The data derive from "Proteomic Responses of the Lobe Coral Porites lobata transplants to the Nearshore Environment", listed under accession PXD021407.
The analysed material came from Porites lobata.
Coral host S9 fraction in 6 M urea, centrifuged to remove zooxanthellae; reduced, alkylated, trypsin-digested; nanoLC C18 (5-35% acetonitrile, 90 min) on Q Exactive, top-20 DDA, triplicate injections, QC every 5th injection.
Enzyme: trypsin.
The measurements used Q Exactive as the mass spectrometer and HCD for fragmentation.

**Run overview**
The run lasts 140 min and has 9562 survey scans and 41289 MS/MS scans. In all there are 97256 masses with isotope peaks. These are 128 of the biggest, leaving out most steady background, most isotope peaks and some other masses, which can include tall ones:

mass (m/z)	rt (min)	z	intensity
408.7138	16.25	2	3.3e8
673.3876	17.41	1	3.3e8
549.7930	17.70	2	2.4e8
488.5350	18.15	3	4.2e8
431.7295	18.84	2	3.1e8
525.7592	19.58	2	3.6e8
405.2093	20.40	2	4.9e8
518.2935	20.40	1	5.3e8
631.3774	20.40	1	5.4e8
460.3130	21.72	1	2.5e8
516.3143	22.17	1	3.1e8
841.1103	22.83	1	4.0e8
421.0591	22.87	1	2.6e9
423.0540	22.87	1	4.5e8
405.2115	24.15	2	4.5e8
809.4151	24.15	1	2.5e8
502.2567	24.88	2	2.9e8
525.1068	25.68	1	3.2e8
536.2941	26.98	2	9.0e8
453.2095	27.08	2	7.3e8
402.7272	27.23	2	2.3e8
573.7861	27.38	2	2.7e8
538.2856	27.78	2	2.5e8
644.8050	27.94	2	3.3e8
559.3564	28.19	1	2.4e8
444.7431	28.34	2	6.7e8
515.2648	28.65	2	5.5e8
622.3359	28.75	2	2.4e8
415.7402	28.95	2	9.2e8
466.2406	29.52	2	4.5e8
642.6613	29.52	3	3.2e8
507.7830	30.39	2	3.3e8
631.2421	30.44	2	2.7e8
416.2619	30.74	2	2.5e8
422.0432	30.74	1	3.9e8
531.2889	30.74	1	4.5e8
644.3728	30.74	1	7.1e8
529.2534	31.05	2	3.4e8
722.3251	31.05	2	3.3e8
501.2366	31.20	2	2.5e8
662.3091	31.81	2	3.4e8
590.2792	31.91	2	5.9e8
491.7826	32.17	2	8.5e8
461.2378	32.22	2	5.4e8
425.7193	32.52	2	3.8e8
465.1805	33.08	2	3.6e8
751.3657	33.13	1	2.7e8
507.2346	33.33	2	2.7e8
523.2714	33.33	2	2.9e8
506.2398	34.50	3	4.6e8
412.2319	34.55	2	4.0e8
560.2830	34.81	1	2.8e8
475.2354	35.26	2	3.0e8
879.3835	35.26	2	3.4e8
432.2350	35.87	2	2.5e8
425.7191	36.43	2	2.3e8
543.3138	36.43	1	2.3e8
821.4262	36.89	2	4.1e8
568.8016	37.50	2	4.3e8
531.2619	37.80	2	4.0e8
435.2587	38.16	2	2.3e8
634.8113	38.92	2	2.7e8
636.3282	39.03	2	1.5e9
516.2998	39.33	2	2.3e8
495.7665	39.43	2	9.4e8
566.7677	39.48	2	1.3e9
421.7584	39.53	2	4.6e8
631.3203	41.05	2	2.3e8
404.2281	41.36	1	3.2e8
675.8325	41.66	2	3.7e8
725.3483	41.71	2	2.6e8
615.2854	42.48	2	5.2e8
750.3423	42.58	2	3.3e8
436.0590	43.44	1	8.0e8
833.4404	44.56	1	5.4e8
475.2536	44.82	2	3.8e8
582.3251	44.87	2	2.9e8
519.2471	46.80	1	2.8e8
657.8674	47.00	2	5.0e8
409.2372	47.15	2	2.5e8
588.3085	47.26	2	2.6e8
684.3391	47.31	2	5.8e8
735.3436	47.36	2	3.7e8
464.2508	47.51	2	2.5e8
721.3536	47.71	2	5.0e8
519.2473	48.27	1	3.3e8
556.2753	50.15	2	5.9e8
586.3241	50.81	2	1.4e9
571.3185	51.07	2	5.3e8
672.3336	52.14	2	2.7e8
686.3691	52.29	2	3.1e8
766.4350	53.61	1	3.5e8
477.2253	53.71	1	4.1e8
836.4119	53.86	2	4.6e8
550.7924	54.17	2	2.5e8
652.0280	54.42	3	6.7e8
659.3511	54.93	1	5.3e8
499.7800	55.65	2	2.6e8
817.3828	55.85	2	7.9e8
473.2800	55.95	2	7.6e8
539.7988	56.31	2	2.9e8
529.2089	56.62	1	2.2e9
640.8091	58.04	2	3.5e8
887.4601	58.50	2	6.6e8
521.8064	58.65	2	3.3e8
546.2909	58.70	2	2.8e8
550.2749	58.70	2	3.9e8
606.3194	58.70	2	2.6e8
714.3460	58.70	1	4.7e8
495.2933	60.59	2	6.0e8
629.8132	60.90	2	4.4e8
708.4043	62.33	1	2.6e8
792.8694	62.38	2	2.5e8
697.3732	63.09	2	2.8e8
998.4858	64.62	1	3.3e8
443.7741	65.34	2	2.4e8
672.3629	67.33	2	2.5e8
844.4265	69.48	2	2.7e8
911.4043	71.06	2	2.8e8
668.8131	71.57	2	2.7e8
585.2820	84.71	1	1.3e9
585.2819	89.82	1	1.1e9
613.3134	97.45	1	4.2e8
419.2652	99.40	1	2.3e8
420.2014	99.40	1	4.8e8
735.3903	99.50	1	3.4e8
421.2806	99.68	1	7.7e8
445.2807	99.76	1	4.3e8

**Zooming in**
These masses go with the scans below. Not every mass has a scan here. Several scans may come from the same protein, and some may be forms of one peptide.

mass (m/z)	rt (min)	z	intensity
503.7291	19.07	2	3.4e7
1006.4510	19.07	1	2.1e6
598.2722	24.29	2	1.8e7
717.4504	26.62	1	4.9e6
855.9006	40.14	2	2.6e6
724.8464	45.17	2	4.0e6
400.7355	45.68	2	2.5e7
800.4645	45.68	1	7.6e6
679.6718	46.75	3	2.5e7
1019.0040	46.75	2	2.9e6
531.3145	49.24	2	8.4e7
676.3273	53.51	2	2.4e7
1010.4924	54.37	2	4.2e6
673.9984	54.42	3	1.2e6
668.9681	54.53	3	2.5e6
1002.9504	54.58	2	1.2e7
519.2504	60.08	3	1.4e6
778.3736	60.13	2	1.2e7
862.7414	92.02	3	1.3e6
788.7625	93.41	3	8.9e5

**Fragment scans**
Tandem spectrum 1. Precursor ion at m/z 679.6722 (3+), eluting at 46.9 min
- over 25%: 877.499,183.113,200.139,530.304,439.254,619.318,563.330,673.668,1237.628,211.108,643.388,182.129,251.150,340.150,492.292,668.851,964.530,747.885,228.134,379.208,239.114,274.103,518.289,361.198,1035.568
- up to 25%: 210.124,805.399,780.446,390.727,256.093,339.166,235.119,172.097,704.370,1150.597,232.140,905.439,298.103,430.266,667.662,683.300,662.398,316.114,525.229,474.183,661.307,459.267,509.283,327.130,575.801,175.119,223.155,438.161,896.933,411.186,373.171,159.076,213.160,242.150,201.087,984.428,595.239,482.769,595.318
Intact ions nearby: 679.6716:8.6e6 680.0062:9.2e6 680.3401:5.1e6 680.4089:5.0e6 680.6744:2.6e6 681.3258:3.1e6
Match: QVEADSAVSDASPHIANIGR (99%)
From: F-actin-capping protein subunit beta (PLOB_00039598, A0ABN8MZC2)
Peak identities:
ion	m/z
internal-SA	159.076
y1	175.119
a2	200.139
internal-EA	201.087
b2-18	210.124
b2-17	211.108
internal-HI-28	223.155
b2	228.134
y2	232.140
internal-PH	235.119
internal-HI	251.150
internal-ADS-18	256.093
internal-ADS	274.103
internal-EAD-18	298.103
internal-EAD	316.114
b3-18	339.166
b3-17	340.150
internal-DSAV	373.171
y7(2+)	390.727
b4-17	411.186
y8(2+)	439.254
y4	459.267
y9(2+)	482.769
y10-18(2+)	509.283
y10(2+)	518.289
b5-18	525.229
y5	530.304
y11(2+)	575.801
y12(2+)	619.318
y6	643.388
y13(2+)	668.851
prec-18(3+)	673.668
b7-18	683.300
y14(2+)	704.370
y15(2+)	747.885
y7	780.446
y16(2+)	805.399
y8	877.499
y18-17(2+)	896.933
y18(2+)	905.439
y9	964.530
b10-18	984.428
y10	1035.568
y11	1150.597
y12	1237.628

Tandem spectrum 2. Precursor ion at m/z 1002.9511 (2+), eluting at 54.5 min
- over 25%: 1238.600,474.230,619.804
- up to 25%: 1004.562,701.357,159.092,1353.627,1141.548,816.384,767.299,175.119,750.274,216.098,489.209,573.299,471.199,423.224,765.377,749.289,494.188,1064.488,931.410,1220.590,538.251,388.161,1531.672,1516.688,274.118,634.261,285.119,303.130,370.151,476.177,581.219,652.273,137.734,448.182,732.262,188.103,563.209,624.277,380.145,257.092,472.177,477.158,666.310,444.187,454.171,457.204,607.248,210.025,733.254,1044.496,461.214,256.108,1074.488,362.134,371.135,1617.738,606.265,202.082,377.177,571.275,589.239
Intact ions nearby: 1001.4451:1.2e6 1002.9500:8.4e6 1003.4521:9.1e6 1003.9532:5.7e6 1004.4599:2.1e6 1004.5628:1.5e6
Match: WSNTYDPPLDDGAVPSDR (99%)
From: F-actin-capping protein subunit beta (PLOB_00039598, A0ABN8MZC2)
Peak identities:
ion	m/z
Imm-W	159.092
y1	175.119
internal-NT-28	188.103
internal-SN	202.082
internal-NT	216.098
b2-18	256.108
b2	274.118
internal-SNT-18	285.119
internal-SNT	303.130
internal-TYD-18	362.134
b3-18	370.151
b3-17	371.135
y3	377.177
internal-TYD	380.145
b3	388.161
internal-DPPL	423.224
y4-17	457.204
a4	461.214
b4-18	471.199
y4	474.230
b4	489.209
internal-NTYD	494.188
internal-PPLDD	538.251
y11(2+)	571.275
y5	573.299
y12(2+)	619.804
a5	624.277
b5-18	634.261
b5	652.273
y7	701.357
b6-18	749.289
b6-17	750.274
b6	767.299
y8	816.384
y9	931.410
y10	1044.496
b9	1074.488
y11	1141.548
y12-18	1220.590
y12	1238.600
y13	1353.627
y14	1516.688
b14	1531.672
y15	1617.738

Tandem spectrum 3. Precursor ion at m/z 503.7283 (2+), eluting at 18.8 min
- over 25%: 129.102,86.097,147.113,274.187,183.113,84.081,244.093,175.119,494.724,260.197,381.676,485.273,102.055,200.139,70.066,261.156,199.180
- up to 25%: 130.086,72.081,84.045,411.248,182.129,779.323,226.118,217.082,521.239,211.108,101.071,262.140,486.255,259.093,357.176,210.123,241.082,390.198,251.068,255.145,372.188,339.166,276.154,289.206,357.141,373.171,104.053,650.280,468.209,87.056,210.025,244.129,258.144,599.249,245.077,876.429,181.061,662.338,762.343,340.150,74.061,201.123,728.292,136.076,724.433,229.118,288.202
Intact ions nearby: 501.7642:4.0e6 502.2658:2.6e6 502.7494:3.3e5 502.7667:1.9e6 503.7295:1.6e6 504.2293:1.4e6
Match: QVEEMENK (99%)
From: F-actin-capping protein subunit beta (PLOB_00039598, A0ABN8MZC2)
Peak identities:
ion	m/z
Imm-V	72.081
Imm-E-18	84.045
Imm-K-17	84.081
Imm-N	87.056
a1	101.071
Imm-E	102.055
Imm-M	104.053
y1-18	129.102
y1-17	130.086
y1	147.113
a2	200.139
b2-18	210.123
b2-17	211.108
y2-17	244.129
y2	261.156
b3-18	339.166
b3-17	340.150
b3	357.176
y3-18	372.188
y3-17	373.171
y3	390.198
b4-18	468.209
prec-18(2+)	494.724
y4	521.239
b5-18	599.249
y5	650.280
b6-18	728.292
y6	779.323

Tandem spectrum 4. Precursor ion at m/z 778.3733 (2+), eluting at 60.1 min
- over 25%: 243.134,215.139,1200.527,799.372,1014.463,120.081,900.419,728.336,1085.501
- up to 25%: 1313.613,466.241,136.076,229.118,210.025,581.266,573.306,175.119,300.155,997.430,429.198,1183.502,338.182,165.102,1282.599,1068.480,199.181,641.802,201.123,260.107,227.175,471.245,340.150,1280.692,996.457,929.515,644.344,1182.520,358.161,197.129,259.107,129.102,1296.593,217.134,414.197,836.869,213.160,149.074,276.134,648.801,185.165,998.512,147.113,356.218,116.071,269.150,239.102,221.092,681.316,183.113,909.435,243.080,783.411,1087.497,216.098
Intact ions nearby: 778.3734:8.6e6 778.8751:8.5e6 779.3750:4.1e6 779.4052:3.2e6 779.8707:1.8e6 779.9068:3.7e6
Match: LEIDANTAFDQYR (99%)
From: F-actin-capping protein subunit beta (PLOB_00039598, A0ABN8MZC2)
Peak identities:
ion	m/z
Imm-F	120.081
Imm-Y	136.076
y1	175.119
internal-ID-28	201.123
a2	215.139
internal-NT	216.098
internal-ID	229.118
b2	243.134
internal-IDA	300.155
y2	338.182
internal-EID-18	340.150
b3	356.218
internal-EID	358.161
internal-IDAN	414.197
internal-EIDA	429.198
y3	466.241
b4	471.245
y4	581.266
y11-17(2+)	648.801
y5	728.336
y6	799.372
y7	900.419
y8-18	996.457
y8-17	997.430
y8	1014.463
y9-17	1068.480
y9	1085.501
y10-18	1182.520
y10-17	1183.502
y10	1200.527
y11-17	1296.593
y11	1313.613

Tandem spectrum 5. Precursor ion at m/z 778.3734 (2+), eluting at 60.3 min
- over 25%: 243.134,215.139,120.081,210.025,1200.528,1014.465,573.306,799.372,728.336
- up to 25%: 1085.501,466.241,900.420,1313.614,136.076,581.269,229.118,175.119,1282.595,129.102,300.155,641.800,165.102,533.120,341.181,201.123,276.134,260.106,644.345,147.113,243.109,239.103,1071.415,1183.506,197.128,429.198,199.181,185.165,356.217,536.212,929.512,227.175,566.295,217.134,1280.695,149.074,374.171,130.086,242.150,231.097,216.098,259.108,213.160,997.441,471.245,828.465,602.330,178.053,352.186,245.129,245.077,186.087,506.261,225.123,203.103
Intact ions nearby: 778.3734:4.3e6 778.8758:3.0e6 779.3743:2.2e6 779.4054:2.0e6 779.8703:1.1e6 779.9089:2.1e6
Same precursor as scan 4 and at about the same time. The peaks in common include scan 4's y4, y5, y6, y7, y8, y9, y10 and y11.
Match: LEIDANTAFDQYR (99%)
From: F-actin-capping protein subunit beta (PLOB_00039598, A0ABN8MZC2)
Peak identities:
ion	m/z
Imm-F	120.081
Imm-Y	136.076
y1	175.119
internal-AN	186.087
internal-ID-28	201.123
a2	215.139
internal-NT	216.098
b2-18	225.123
internal-ID	229.118
b2	243.134
internal-IDA	300.155
b3	356.217
internal-EIDA	429.198
y3	466.241
b4	471.245
y4	581.269
y5	728.336
y6	799.372
y7	900.420
y8-17	997.441
y8	1014.465
y9	1085.501
y10-17	1183.506
y10	1200.528
y11	1313.614

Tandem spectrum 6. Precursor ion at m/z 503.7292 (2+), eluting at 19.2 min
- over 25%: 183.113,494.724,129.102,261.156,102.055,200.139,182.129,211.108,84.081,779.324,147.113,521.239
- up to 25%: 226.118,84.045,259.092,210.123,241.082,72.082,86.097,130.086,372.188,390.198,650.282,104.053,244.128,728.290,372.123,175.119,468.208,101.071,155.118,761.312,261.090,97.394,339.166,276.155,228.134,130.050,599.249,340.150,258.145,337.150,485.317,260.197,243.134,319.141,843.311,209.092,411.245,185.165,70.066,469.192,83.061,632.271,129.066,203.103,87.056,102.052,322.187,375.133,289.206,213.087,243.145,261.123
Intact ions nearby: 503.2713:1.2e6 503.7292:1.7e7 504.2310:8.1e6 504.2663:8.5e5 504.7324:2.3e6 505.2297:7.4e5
Same precursor as scan 3 and at about the same time. Recurring here: scan 3's y1, y2, y3, y4, y5 and y6.
Match: QVEEMENK (99%)
From: F-actin-capping protein subunit beta (PLOB_00039598, A0ABN8MZC2)
Peak identities:
ion	m/z
Imm-V	72.082
Imm-E-18	84.045
Imm-K-17	84.081
Imm-N	87.056
a1	101.071
Imm-E	102.055
Imm-M	104.053
y1-18	129.102
y1-17	130.086
y1	147.113
a2	200.139
b2-18	210.123
b2-17	211.108
b2	228.134
internal-EE-18	241.082
y2-18	243.145
y2-17	244.128
internal-EE	259.092
internal-EM	261.090
y4(2+)	261.123
y2	261.156
b3-18	339.166
b3-17	340.150
y3-18	372.188
internal-MEN	375.133
y3	390.198
b4-18	468.208
b4-17	469.192
prec-18(2+)	494.724
y4	521.239
b5-18	599.249
y5-18	632.271
y5	650.282
b6-18	728.290
y6-18	761.312
y6	779.324
b7-17	843.311

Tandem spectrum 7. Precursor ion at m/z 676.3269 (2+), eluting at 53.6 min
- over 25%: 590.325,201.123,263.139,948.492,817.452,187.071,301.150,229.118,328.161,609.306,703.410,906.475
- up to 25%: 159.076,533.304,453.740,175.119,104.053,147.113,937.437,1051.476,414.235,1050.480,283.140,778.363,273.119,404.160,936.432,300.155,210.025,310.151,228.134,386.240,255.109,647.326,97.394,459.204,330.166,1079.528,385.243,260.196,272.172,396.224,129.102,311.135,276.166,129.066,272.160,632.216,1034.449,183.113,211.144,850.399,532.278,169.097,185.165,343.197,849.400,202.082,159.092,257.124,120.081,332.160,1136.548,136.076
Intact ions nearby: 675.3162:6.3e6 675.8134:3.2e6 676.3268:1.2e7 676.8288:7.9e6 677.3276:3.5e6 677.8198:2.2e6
Match: AGSGMMNLGGSLTR (99%)
From: F-actin-capping protein subunit beta (PLOB_00039598, A0ABN8MZC2)
Peak identities:
ion	m/z
Imm-M	104.053
b2	129.066
y1	175.119
internal-GSG	202.082
internal-LGG	228.134
b4-18	255.109
b4	273.119
y2	276.166
b5	404.160
y5	533.304
y6	590.325
b7-17	632.216
y7	703.410
y8	817.452
y9	948.492
y10	1079.528
y11	1136.548

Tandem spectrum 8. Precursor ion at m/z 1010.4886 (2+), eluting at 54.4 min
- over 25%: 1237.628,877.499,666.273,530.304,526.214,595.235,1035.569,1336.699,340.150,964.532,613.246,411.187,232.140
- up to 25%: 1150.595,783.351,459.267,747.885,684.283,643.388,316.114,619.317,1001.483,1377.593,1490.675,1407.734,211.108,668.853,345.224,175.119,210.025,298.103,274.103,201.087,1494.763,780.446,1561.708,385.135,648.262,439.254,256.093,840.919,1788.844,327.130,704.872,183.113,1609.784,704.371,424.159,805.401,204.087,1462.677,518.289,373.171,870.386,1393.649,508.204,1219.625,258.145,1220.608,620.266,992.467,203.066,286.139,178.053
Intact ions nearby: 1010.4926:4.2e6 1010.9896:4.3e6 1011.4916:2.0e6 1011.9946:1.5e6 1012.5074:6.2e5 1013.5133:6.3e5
Relative to scan 1, this peptide measures about 17.03 Da lighter. Shared peaks include that scan's y10(2+), y11, y12, y12(2+), y13(2+), y14(2+), y15(2+) and y16(2+). Shifted by that mass: that scan's b2 to 211.108.
Match: (-17.03)-QVEADSAVSDASPHIANIGR (99%)
From: F-actin-capping protein subunit beta (PLOB_00039598, A0ABN8MZC2)
Peak identities:
ion	m/z
y1	175.119
a2	183.113
internal-EA	201.087
internal-DS	203.066
b2	211.108
y2	232.140
internal-ADS-18	256.093
internal-SAV	258.145
internal-ADS	274.103
internal-EAD-18	298.103
internal-EAD	316.114
b3	340.150
y3	345.224
internal-DSAV	373.171
b4	411.187
y4	459.267
b5-18	508.204
y10(2+)	518.289
b5	526.214
y5	530.304
b6-18	595.235
b6	613.246
y12(2+)	619.317
y6	643.388
b7-18	666.273
y13(2+)	668.853
b7	684.283
y14(2+)	704.371
y14(2+) 13C	704.872
y15(2+)	747.885
y7	780.446
b8	783.351
y16(2+)	805.401
y17(2+)	840.919
b9	870.386
y8	877.499
y9	964.532
prec-18(2+)	1001.483
y10	1035.569
y11	1150.595
y12-18	1219.625
y12-17	1220.608
y12	1237.628
y13	1336.699
b14	1377.593
y14	1407.734
a15	1462.677
b15	1490.675
y15	1494.763
b16	1561.708
y16	1609.784
b18	1788.844

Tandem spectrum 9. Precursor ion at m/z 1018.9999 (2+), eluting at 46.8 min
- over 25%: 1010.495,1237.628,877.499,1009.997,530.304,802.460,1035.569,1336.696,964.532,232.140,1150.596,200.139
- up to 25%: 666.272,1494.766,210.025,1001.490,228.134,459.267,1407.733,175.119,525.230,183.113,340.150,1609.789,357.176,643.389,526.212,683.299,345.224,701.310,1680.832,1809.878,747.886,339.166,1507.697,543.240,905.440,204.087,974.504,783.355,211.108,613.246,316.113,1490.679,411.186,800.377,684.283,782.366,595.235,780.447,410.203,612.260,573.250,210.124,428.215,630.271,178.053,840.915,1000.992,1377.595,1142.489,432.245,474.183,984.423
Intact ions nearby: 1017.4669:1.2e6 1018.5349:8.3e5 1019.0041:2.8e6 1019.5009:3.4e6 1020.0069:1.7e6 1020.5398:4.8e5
Same neutral mass as scan 1, at another charge and at about the same time. Shared peaks include scan 1's y7, y8, y9, y10, y11, y12, y15(2+) and y18(2+).
Match: QVEADSAVSDASPHIANIGR (99%)
From: F-actin-capping protein subunit beta (PLOB_00039598, A0ABN8MZC2)
Peak identities:
ion	m/z
y1	175.119
a2	200.139
b2-18	210.124
b2-17	211.108
b2	228.134
y2	232.140
internal-EAD	316.113
b3-18	339.166
b3-17	340.150
y3	345.224
b3	357.176
b4-18	410.203
b4-17	411.186
b4	428.215
y4	459.267
b5-18	525.230
b5-17	526.212
y5	530.304
b5	543.240
b6-18	612.260
b6-17	613.246
b6	630.271
y6	643.389
b7-18	683.299
b7-17	684.283
b7	701.310
y15(2+)	747.886
y7	780.447
b8-18	782.366
b8-17	783.355
b8	800.377
y17(2+)	840.915
y8	877.499
y18(2+)	905.440
y9	964.532
b10-18	984.423
prec-18(2+)	1009.997
prec-17(2+)	1010.495
y10	1035.569
b12-18	1142.489
y11	1150.596
y12	1237.628
y13	1336.696
b14-17	1377.595
y14	1407.733
b15-17	1490.679
y15	1494.766
b15	1507.697
y16	1609.789
y17	1680.832
y18	1809.878

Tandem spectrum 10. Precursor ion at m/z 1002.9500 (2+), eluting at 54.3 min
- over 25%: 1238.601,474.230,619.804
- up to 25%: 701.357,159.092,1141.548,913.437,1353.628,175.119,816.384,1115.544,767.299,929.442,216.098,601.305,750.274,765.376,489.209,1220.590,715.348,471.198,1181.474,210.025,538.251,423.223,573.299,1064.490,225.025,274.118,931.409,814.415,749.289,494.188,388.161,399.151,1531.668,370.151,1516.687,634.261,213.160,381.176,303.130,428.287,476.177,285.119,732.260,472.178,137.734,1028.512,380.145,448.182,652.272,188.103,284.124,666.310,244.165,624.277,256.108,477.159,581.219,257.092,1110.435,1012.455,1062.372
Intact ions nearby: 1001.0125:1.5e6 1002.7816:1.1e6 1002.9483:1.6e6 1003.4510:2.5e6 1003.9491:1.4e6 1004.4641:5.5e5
Same precursor as scan 2 and at about the same time. Shared peaks include that scan's y7, y8, y9, y11, y12, y12(2+), y13 and y14.
Match: WSNTYDPPLDDGAVPSDR (99%)
From: F-actin-capping protein subunit beta (PLOB_00039598, A0ABN8MZC2)
Peak identities:
ion	m/z
Imm-W	159.092
y1	175.119
internal-NT-28	188.103
internal-NT	216.098
b2-18	256.108
b2	274.118
internal-SNT-18	285.119
internal-SNT	303.130
b3-18	370.151
internal-TYD	380.145
b3	388.161
internal-DPPL	423.223
b4-18	471.198
b4-17	472.178
y4	474.230
b4	489.209
internal-NTYD	494.188
internal-PPLDD	538.251
y5	573.299
y12(2+)	619.804
a5	624.277
b5-18	634.261
b5	652.272
y7	701.357
b6-18	749.289
b6-17	750.274
b6	767.299
y8	816.384
y9	931.409
y11	1141.548
y12-18	1220.590
y12	1238.601
y13	1353.628
y14	1516.687
b14	1531.668

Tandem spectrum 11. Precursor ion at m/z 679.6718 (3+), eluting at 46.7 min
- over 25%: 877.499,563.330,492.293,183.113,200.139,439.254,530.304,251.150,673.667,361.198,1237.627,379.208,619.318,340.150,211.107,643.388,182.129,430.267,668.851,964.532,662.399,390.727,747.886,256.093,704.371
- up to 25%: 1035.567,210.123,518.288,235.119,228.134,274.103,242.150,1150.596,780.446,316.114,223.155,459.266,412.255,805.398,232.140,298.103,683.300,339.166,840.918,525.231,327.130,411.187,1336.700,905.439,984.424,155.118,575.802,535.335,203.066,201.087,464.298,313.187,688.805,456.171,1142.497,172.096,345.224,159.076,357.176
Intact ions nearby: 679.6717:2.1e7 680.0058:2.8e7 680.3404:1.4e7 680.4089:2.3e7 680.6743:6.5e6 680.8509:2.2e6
The same precursor as scan 1 and at about the same time. Shared peaks include that scan's y11(2+), y12, y12(2+), y13(2+), y14(2+), y15(2+), y16(2+) and y18(2+).
Match: QVEADSAVSDASPHIANIGR (99%)
From: F-actin-capping protein subunit beta (PLOB_00039598, A0ABN8MZC2)
Peak identities:
ion	m/z
internal-SA	159.076
a2	200.139
internal-EA	201.087
internal-DS	203.066
b2-18	210.123
b2-17	211.107
internal-HI-28	223.155
b2	228.134
y2	232.140
internal-PH	235.119
internal-HI	251.150
internal-ADS-18	256.093
internal-ADS	274.103
internal-EAD-18	298.103
internal-EAD	316.114
b3-18	339.166
b3-17	340.150
y3	345.224
b3	357.176
y7(2+)	390.727
b4-17	411.187
internal-IANI	412.255
y8(2+)	439.254
y4	459.266
y10(2+)	518.288
b5-18	525.231
y5	530.304
y11(2+)	575.802
y12(2+)	619.318
y6	643.388
y13(2+)	668.851
prec-18(3+)	673.667
b7-18	683.300
b14-18(2+)	688.805
y14(2+)	704.371
y15(2+)	747.886
y7	780.446
y16(2+)	805.398
y17(2+)	840.918
y8	877.499
y18(2+)	905.439
y9	964.532
b10-18	984.424
y10	1035.567
b12-18	1142.497
y11	1150.596
y12	1237.627
y13	1336.700

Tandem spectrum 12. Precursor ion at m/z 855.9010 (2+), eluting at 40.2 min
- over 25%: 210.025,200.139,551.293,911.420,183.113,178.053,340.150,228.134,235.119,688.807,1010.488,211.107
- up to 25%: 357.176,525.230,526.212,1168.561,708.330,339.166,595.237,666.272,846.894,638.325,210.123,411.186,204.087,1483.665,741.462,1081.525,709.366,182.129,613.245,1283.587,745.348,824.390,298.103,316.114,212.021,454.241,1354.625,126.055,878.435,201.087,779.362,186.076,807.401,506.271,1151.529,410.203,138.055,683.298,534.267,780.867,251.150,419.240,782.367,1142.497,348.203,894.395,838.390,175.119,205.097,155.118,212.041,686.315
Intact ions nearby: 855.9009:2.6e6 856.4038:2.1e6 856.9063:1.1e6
Against scan 9, the neutral mass is about 326.20 Da lighter. The peaks in common include that scan's b2 and b3. Moved by the same mass: scan 9's y7 to 454.241 (y4 here), y8 to 551.293 (y5 here), y9 to 638.325 (y6 here), y10 to 709.366 (y7 here), y11 to 824.390 (y8 here).
Match: QVEADSAVSDASPHIAN (99%)
From: F-actin-capping protein subunit beta (PLOB_00039598, A0ABN8MZC2)
Peak identities:
ion	m/z
a2	200.139
internal-EA	201.087
b2-18	210.123
b2-17	211.107
b2	228.134
internal-PH	235.119
internal-HI	251.150
internal-EAD-18	298.103
internal-EAD	316.114
b3-18	339.166
b3-17	340.150
internal-PHI	348.203
b3	357.176
b4-18	410.203
b4-17	411.186
internal-PHIA	419.240
y4	454.241
b5-18	525.230
b5-17	526.212
y5-17	534.267
y5	551.293
b6-17	613.245
y6	638.325
b7-18	683.298
b14-18(2+)	688.807
y7	709.366
b15-18(2+)	745.348
b16-18(2+)	780.867
b8-18	782.367
y8	824.390
prec-18(2+)	846.894
y9-17	894.395
y9	911.420
y10	1010.488
y11	1081.525
b12-18	1142.497
y12-17	1151.529
y12	1168.561
y13	1283.587
y14	1354.625
y15	1483.665

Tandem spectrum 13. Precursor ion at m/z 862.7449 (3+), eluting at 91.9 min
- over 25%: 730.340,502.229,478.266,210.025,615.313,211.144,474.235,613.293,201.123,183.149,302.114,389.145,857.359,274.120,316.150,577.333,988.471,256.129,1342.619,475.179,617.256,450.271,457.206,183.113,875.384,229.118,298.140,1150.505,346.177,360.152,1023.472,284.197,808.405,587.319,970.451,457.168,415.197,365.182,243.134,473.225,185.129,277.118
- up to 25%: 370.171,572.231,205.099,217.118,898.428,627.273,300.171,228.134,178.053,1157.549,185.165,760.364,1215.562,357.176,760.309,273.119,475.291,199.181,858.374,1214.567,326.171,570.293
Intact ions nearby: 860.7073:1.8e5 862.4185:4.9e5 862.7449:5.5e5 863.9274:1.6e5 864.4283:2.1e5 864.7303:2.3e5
Match: unknown

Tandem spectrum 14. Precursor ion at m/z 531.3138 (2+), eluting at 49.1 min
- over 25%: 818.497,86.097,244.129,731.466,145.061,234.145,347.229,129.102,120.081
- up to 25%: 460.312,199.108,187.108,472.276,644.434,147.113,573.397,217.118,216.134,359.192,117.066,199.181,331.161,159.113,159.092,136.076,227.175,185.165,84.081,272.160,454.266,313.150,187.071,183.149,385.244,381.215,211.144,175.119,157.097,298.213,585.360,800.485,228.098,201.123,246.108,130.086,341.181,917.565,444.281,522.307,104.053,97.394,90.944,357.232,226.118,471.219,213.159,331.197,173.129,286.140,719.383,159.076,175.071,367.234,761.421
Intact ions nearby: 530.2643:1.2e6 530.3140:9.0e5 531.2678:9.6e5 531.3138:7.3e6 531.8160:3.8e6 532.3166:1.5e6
Match: no peptide assigned

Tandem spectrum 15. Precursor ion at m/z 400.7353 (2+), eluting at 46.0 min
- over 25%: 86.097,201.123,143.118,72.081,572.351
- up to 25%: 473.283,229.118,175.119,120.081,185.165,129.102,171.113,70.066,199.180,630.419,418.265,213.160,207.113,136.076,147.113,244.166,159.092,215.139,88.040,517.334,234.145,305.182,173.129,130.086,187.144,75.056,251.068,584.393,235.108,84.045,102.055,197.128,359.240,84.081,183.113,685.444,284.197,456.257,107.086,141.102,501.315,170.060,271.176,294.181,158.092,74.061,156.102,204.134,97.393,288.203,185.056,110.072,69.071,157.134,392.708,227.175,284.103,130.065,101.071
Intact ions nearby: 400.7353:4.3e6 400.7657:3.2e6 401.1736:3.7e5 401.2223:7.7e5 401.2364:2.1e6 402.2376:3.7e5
Match: DIVNALR (99%)
From: F-actin-capping protein subunit beta (PLOB_00039598, A0ABN8MZC2)
Peak identities:
ion	m/z
Imm-V	72.081
Imm-L/I	86.097
a1	88.040
y1-17	158.092
y1	175.119
internal-IV-28	185.165
a2	201.123
internal-IV	213.160
b2	229.118
y2-17	271.176
y2	288.203
y3	359.240
y4-17	456.257
y4	473.283
y5	572.351

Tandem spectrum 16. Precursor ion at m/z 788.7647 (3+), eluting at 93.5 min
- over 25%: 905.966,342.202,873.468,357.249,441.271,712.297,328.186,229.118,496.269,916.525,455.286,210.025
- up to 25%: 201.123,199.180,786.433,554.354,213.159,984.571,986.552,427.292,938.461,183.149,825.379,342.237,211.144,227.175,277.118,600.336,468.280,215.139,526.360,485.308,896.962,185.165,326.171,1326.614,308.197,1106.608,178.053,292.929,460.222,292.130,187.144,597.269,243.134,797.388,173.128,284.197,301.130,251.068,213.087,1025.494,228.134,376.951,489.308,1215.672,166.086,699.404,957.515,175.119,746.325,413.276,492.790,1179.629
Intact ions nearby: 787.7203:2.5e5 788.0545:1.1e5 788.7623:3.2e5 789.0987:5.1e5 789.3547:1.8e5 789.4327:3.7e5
Match: LIDLVPPLC(+57.02)EDLLSSVDQPLK (99%)
From: F-actin-capping protein subunit beta (PLOB_00039598, A0ABN8MZC2)
Peak identities:
ion	m/z
a2	199.180
b2	227.175
internal-PPL	308.197
internal-DLV	328.186
b3	342.202
y3	357.249
a4	427.292
internal-IDLV	441.271
b4	455.286
y4-17	468.280
y4	485.308
a5	526.360
b5	554.354
internal-PPLC(+57.02)E	597.269
y5	600.336
y6	699.404
internal-PPLC(+57.02)ED	712.297
y7	786.433
y8	873.468
y16-18(2+)	896.962
y16(2+)	905.966
y9	986.552

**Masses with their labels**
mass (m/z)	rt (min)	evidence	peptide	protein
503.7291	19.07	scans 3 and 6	QVEEMENK	F-actin-capping protein subunit beta (A0ABN8MZC2)
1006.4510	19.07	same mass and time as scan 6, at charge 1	QVEEMENK	F-actin-capping protein subunit beta (A0ABN8MZC2)
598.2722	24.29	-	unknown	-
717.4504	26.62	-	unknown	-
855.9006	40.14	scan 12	QVEADSAVSDASPHIAN	F-actin-capping protein subunit beta (A0ABN8MZC2)
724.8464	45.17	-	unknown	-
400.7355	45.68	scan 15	DIVNALR	F-actin-capping protein subunit beta (A0ABN8MZC2)
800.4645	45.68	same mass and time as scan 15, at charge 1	DIVNALR	F-actin-capping protein subunit beta (A0ABN8MZC2)
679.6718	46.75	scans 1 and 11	QVEADSAVSDASPHIANIGR	F-actin-capping protein subunit beta (A0ABN8MZC2)
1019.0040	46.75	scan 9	QVEADSAVSDASPHIANIGR	F-actin-capping protein subunit beta (A0ABN8MZC2)
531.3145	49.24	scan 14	unknown	-
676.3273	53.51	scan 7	AGSGMMNLGGSLTR	F-actin-capping protein subunit beta (A0ABN8MZC2)
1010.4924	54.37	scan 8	(-17.03)-QVEADSAVSDASPHIANIGR	F-actin-capping protein subunit beta (A0ABN8MZC2)
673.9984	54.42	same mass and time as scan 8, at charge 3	(-17.03)-QVEADSAVSDASPHIANIGR	F-actin-capping protein subunit beta (A0ABN8MZC2)
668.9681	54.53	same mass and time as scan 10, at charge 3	WSNTYDPPLDDGAVPSDR	F-actin-capping protein subunit beta (A0ABN8MZC2)
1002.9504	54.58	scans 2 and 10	WSNTYDPPLDDGAVPSDR	F-actin-capping protein subunit beta (A0ABN8MZC2)
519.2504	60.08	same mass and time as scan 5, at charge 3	LEIDANTAFDQYR	F-actin-capping protein subunit beta (A0ABN8MZC2)
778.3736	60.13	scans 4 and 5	LEIDANTAFDQYR	F-actin-capping protein subunit beta (A0ABN8MZC2)
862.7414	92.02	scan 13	unknown	-
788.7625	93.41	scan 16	LIDLVPPLC(+57.02)EDLLSSVDQPLK	F-actin-capping protein subunit beta (A0ABN8MZC2)

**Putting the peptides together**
- Scans 1, 2, 3, 4, 5, 6, 7, 8, 9, 10, 11, 12, 15 and 16: 8 peptides of F-actin-capping protein subunit beta (PLOB_00039598, A0ABN8MZC2). These scans cover residues 53-73, 100-117, 121-133, 207-248 and 263-269 of its 269 residues.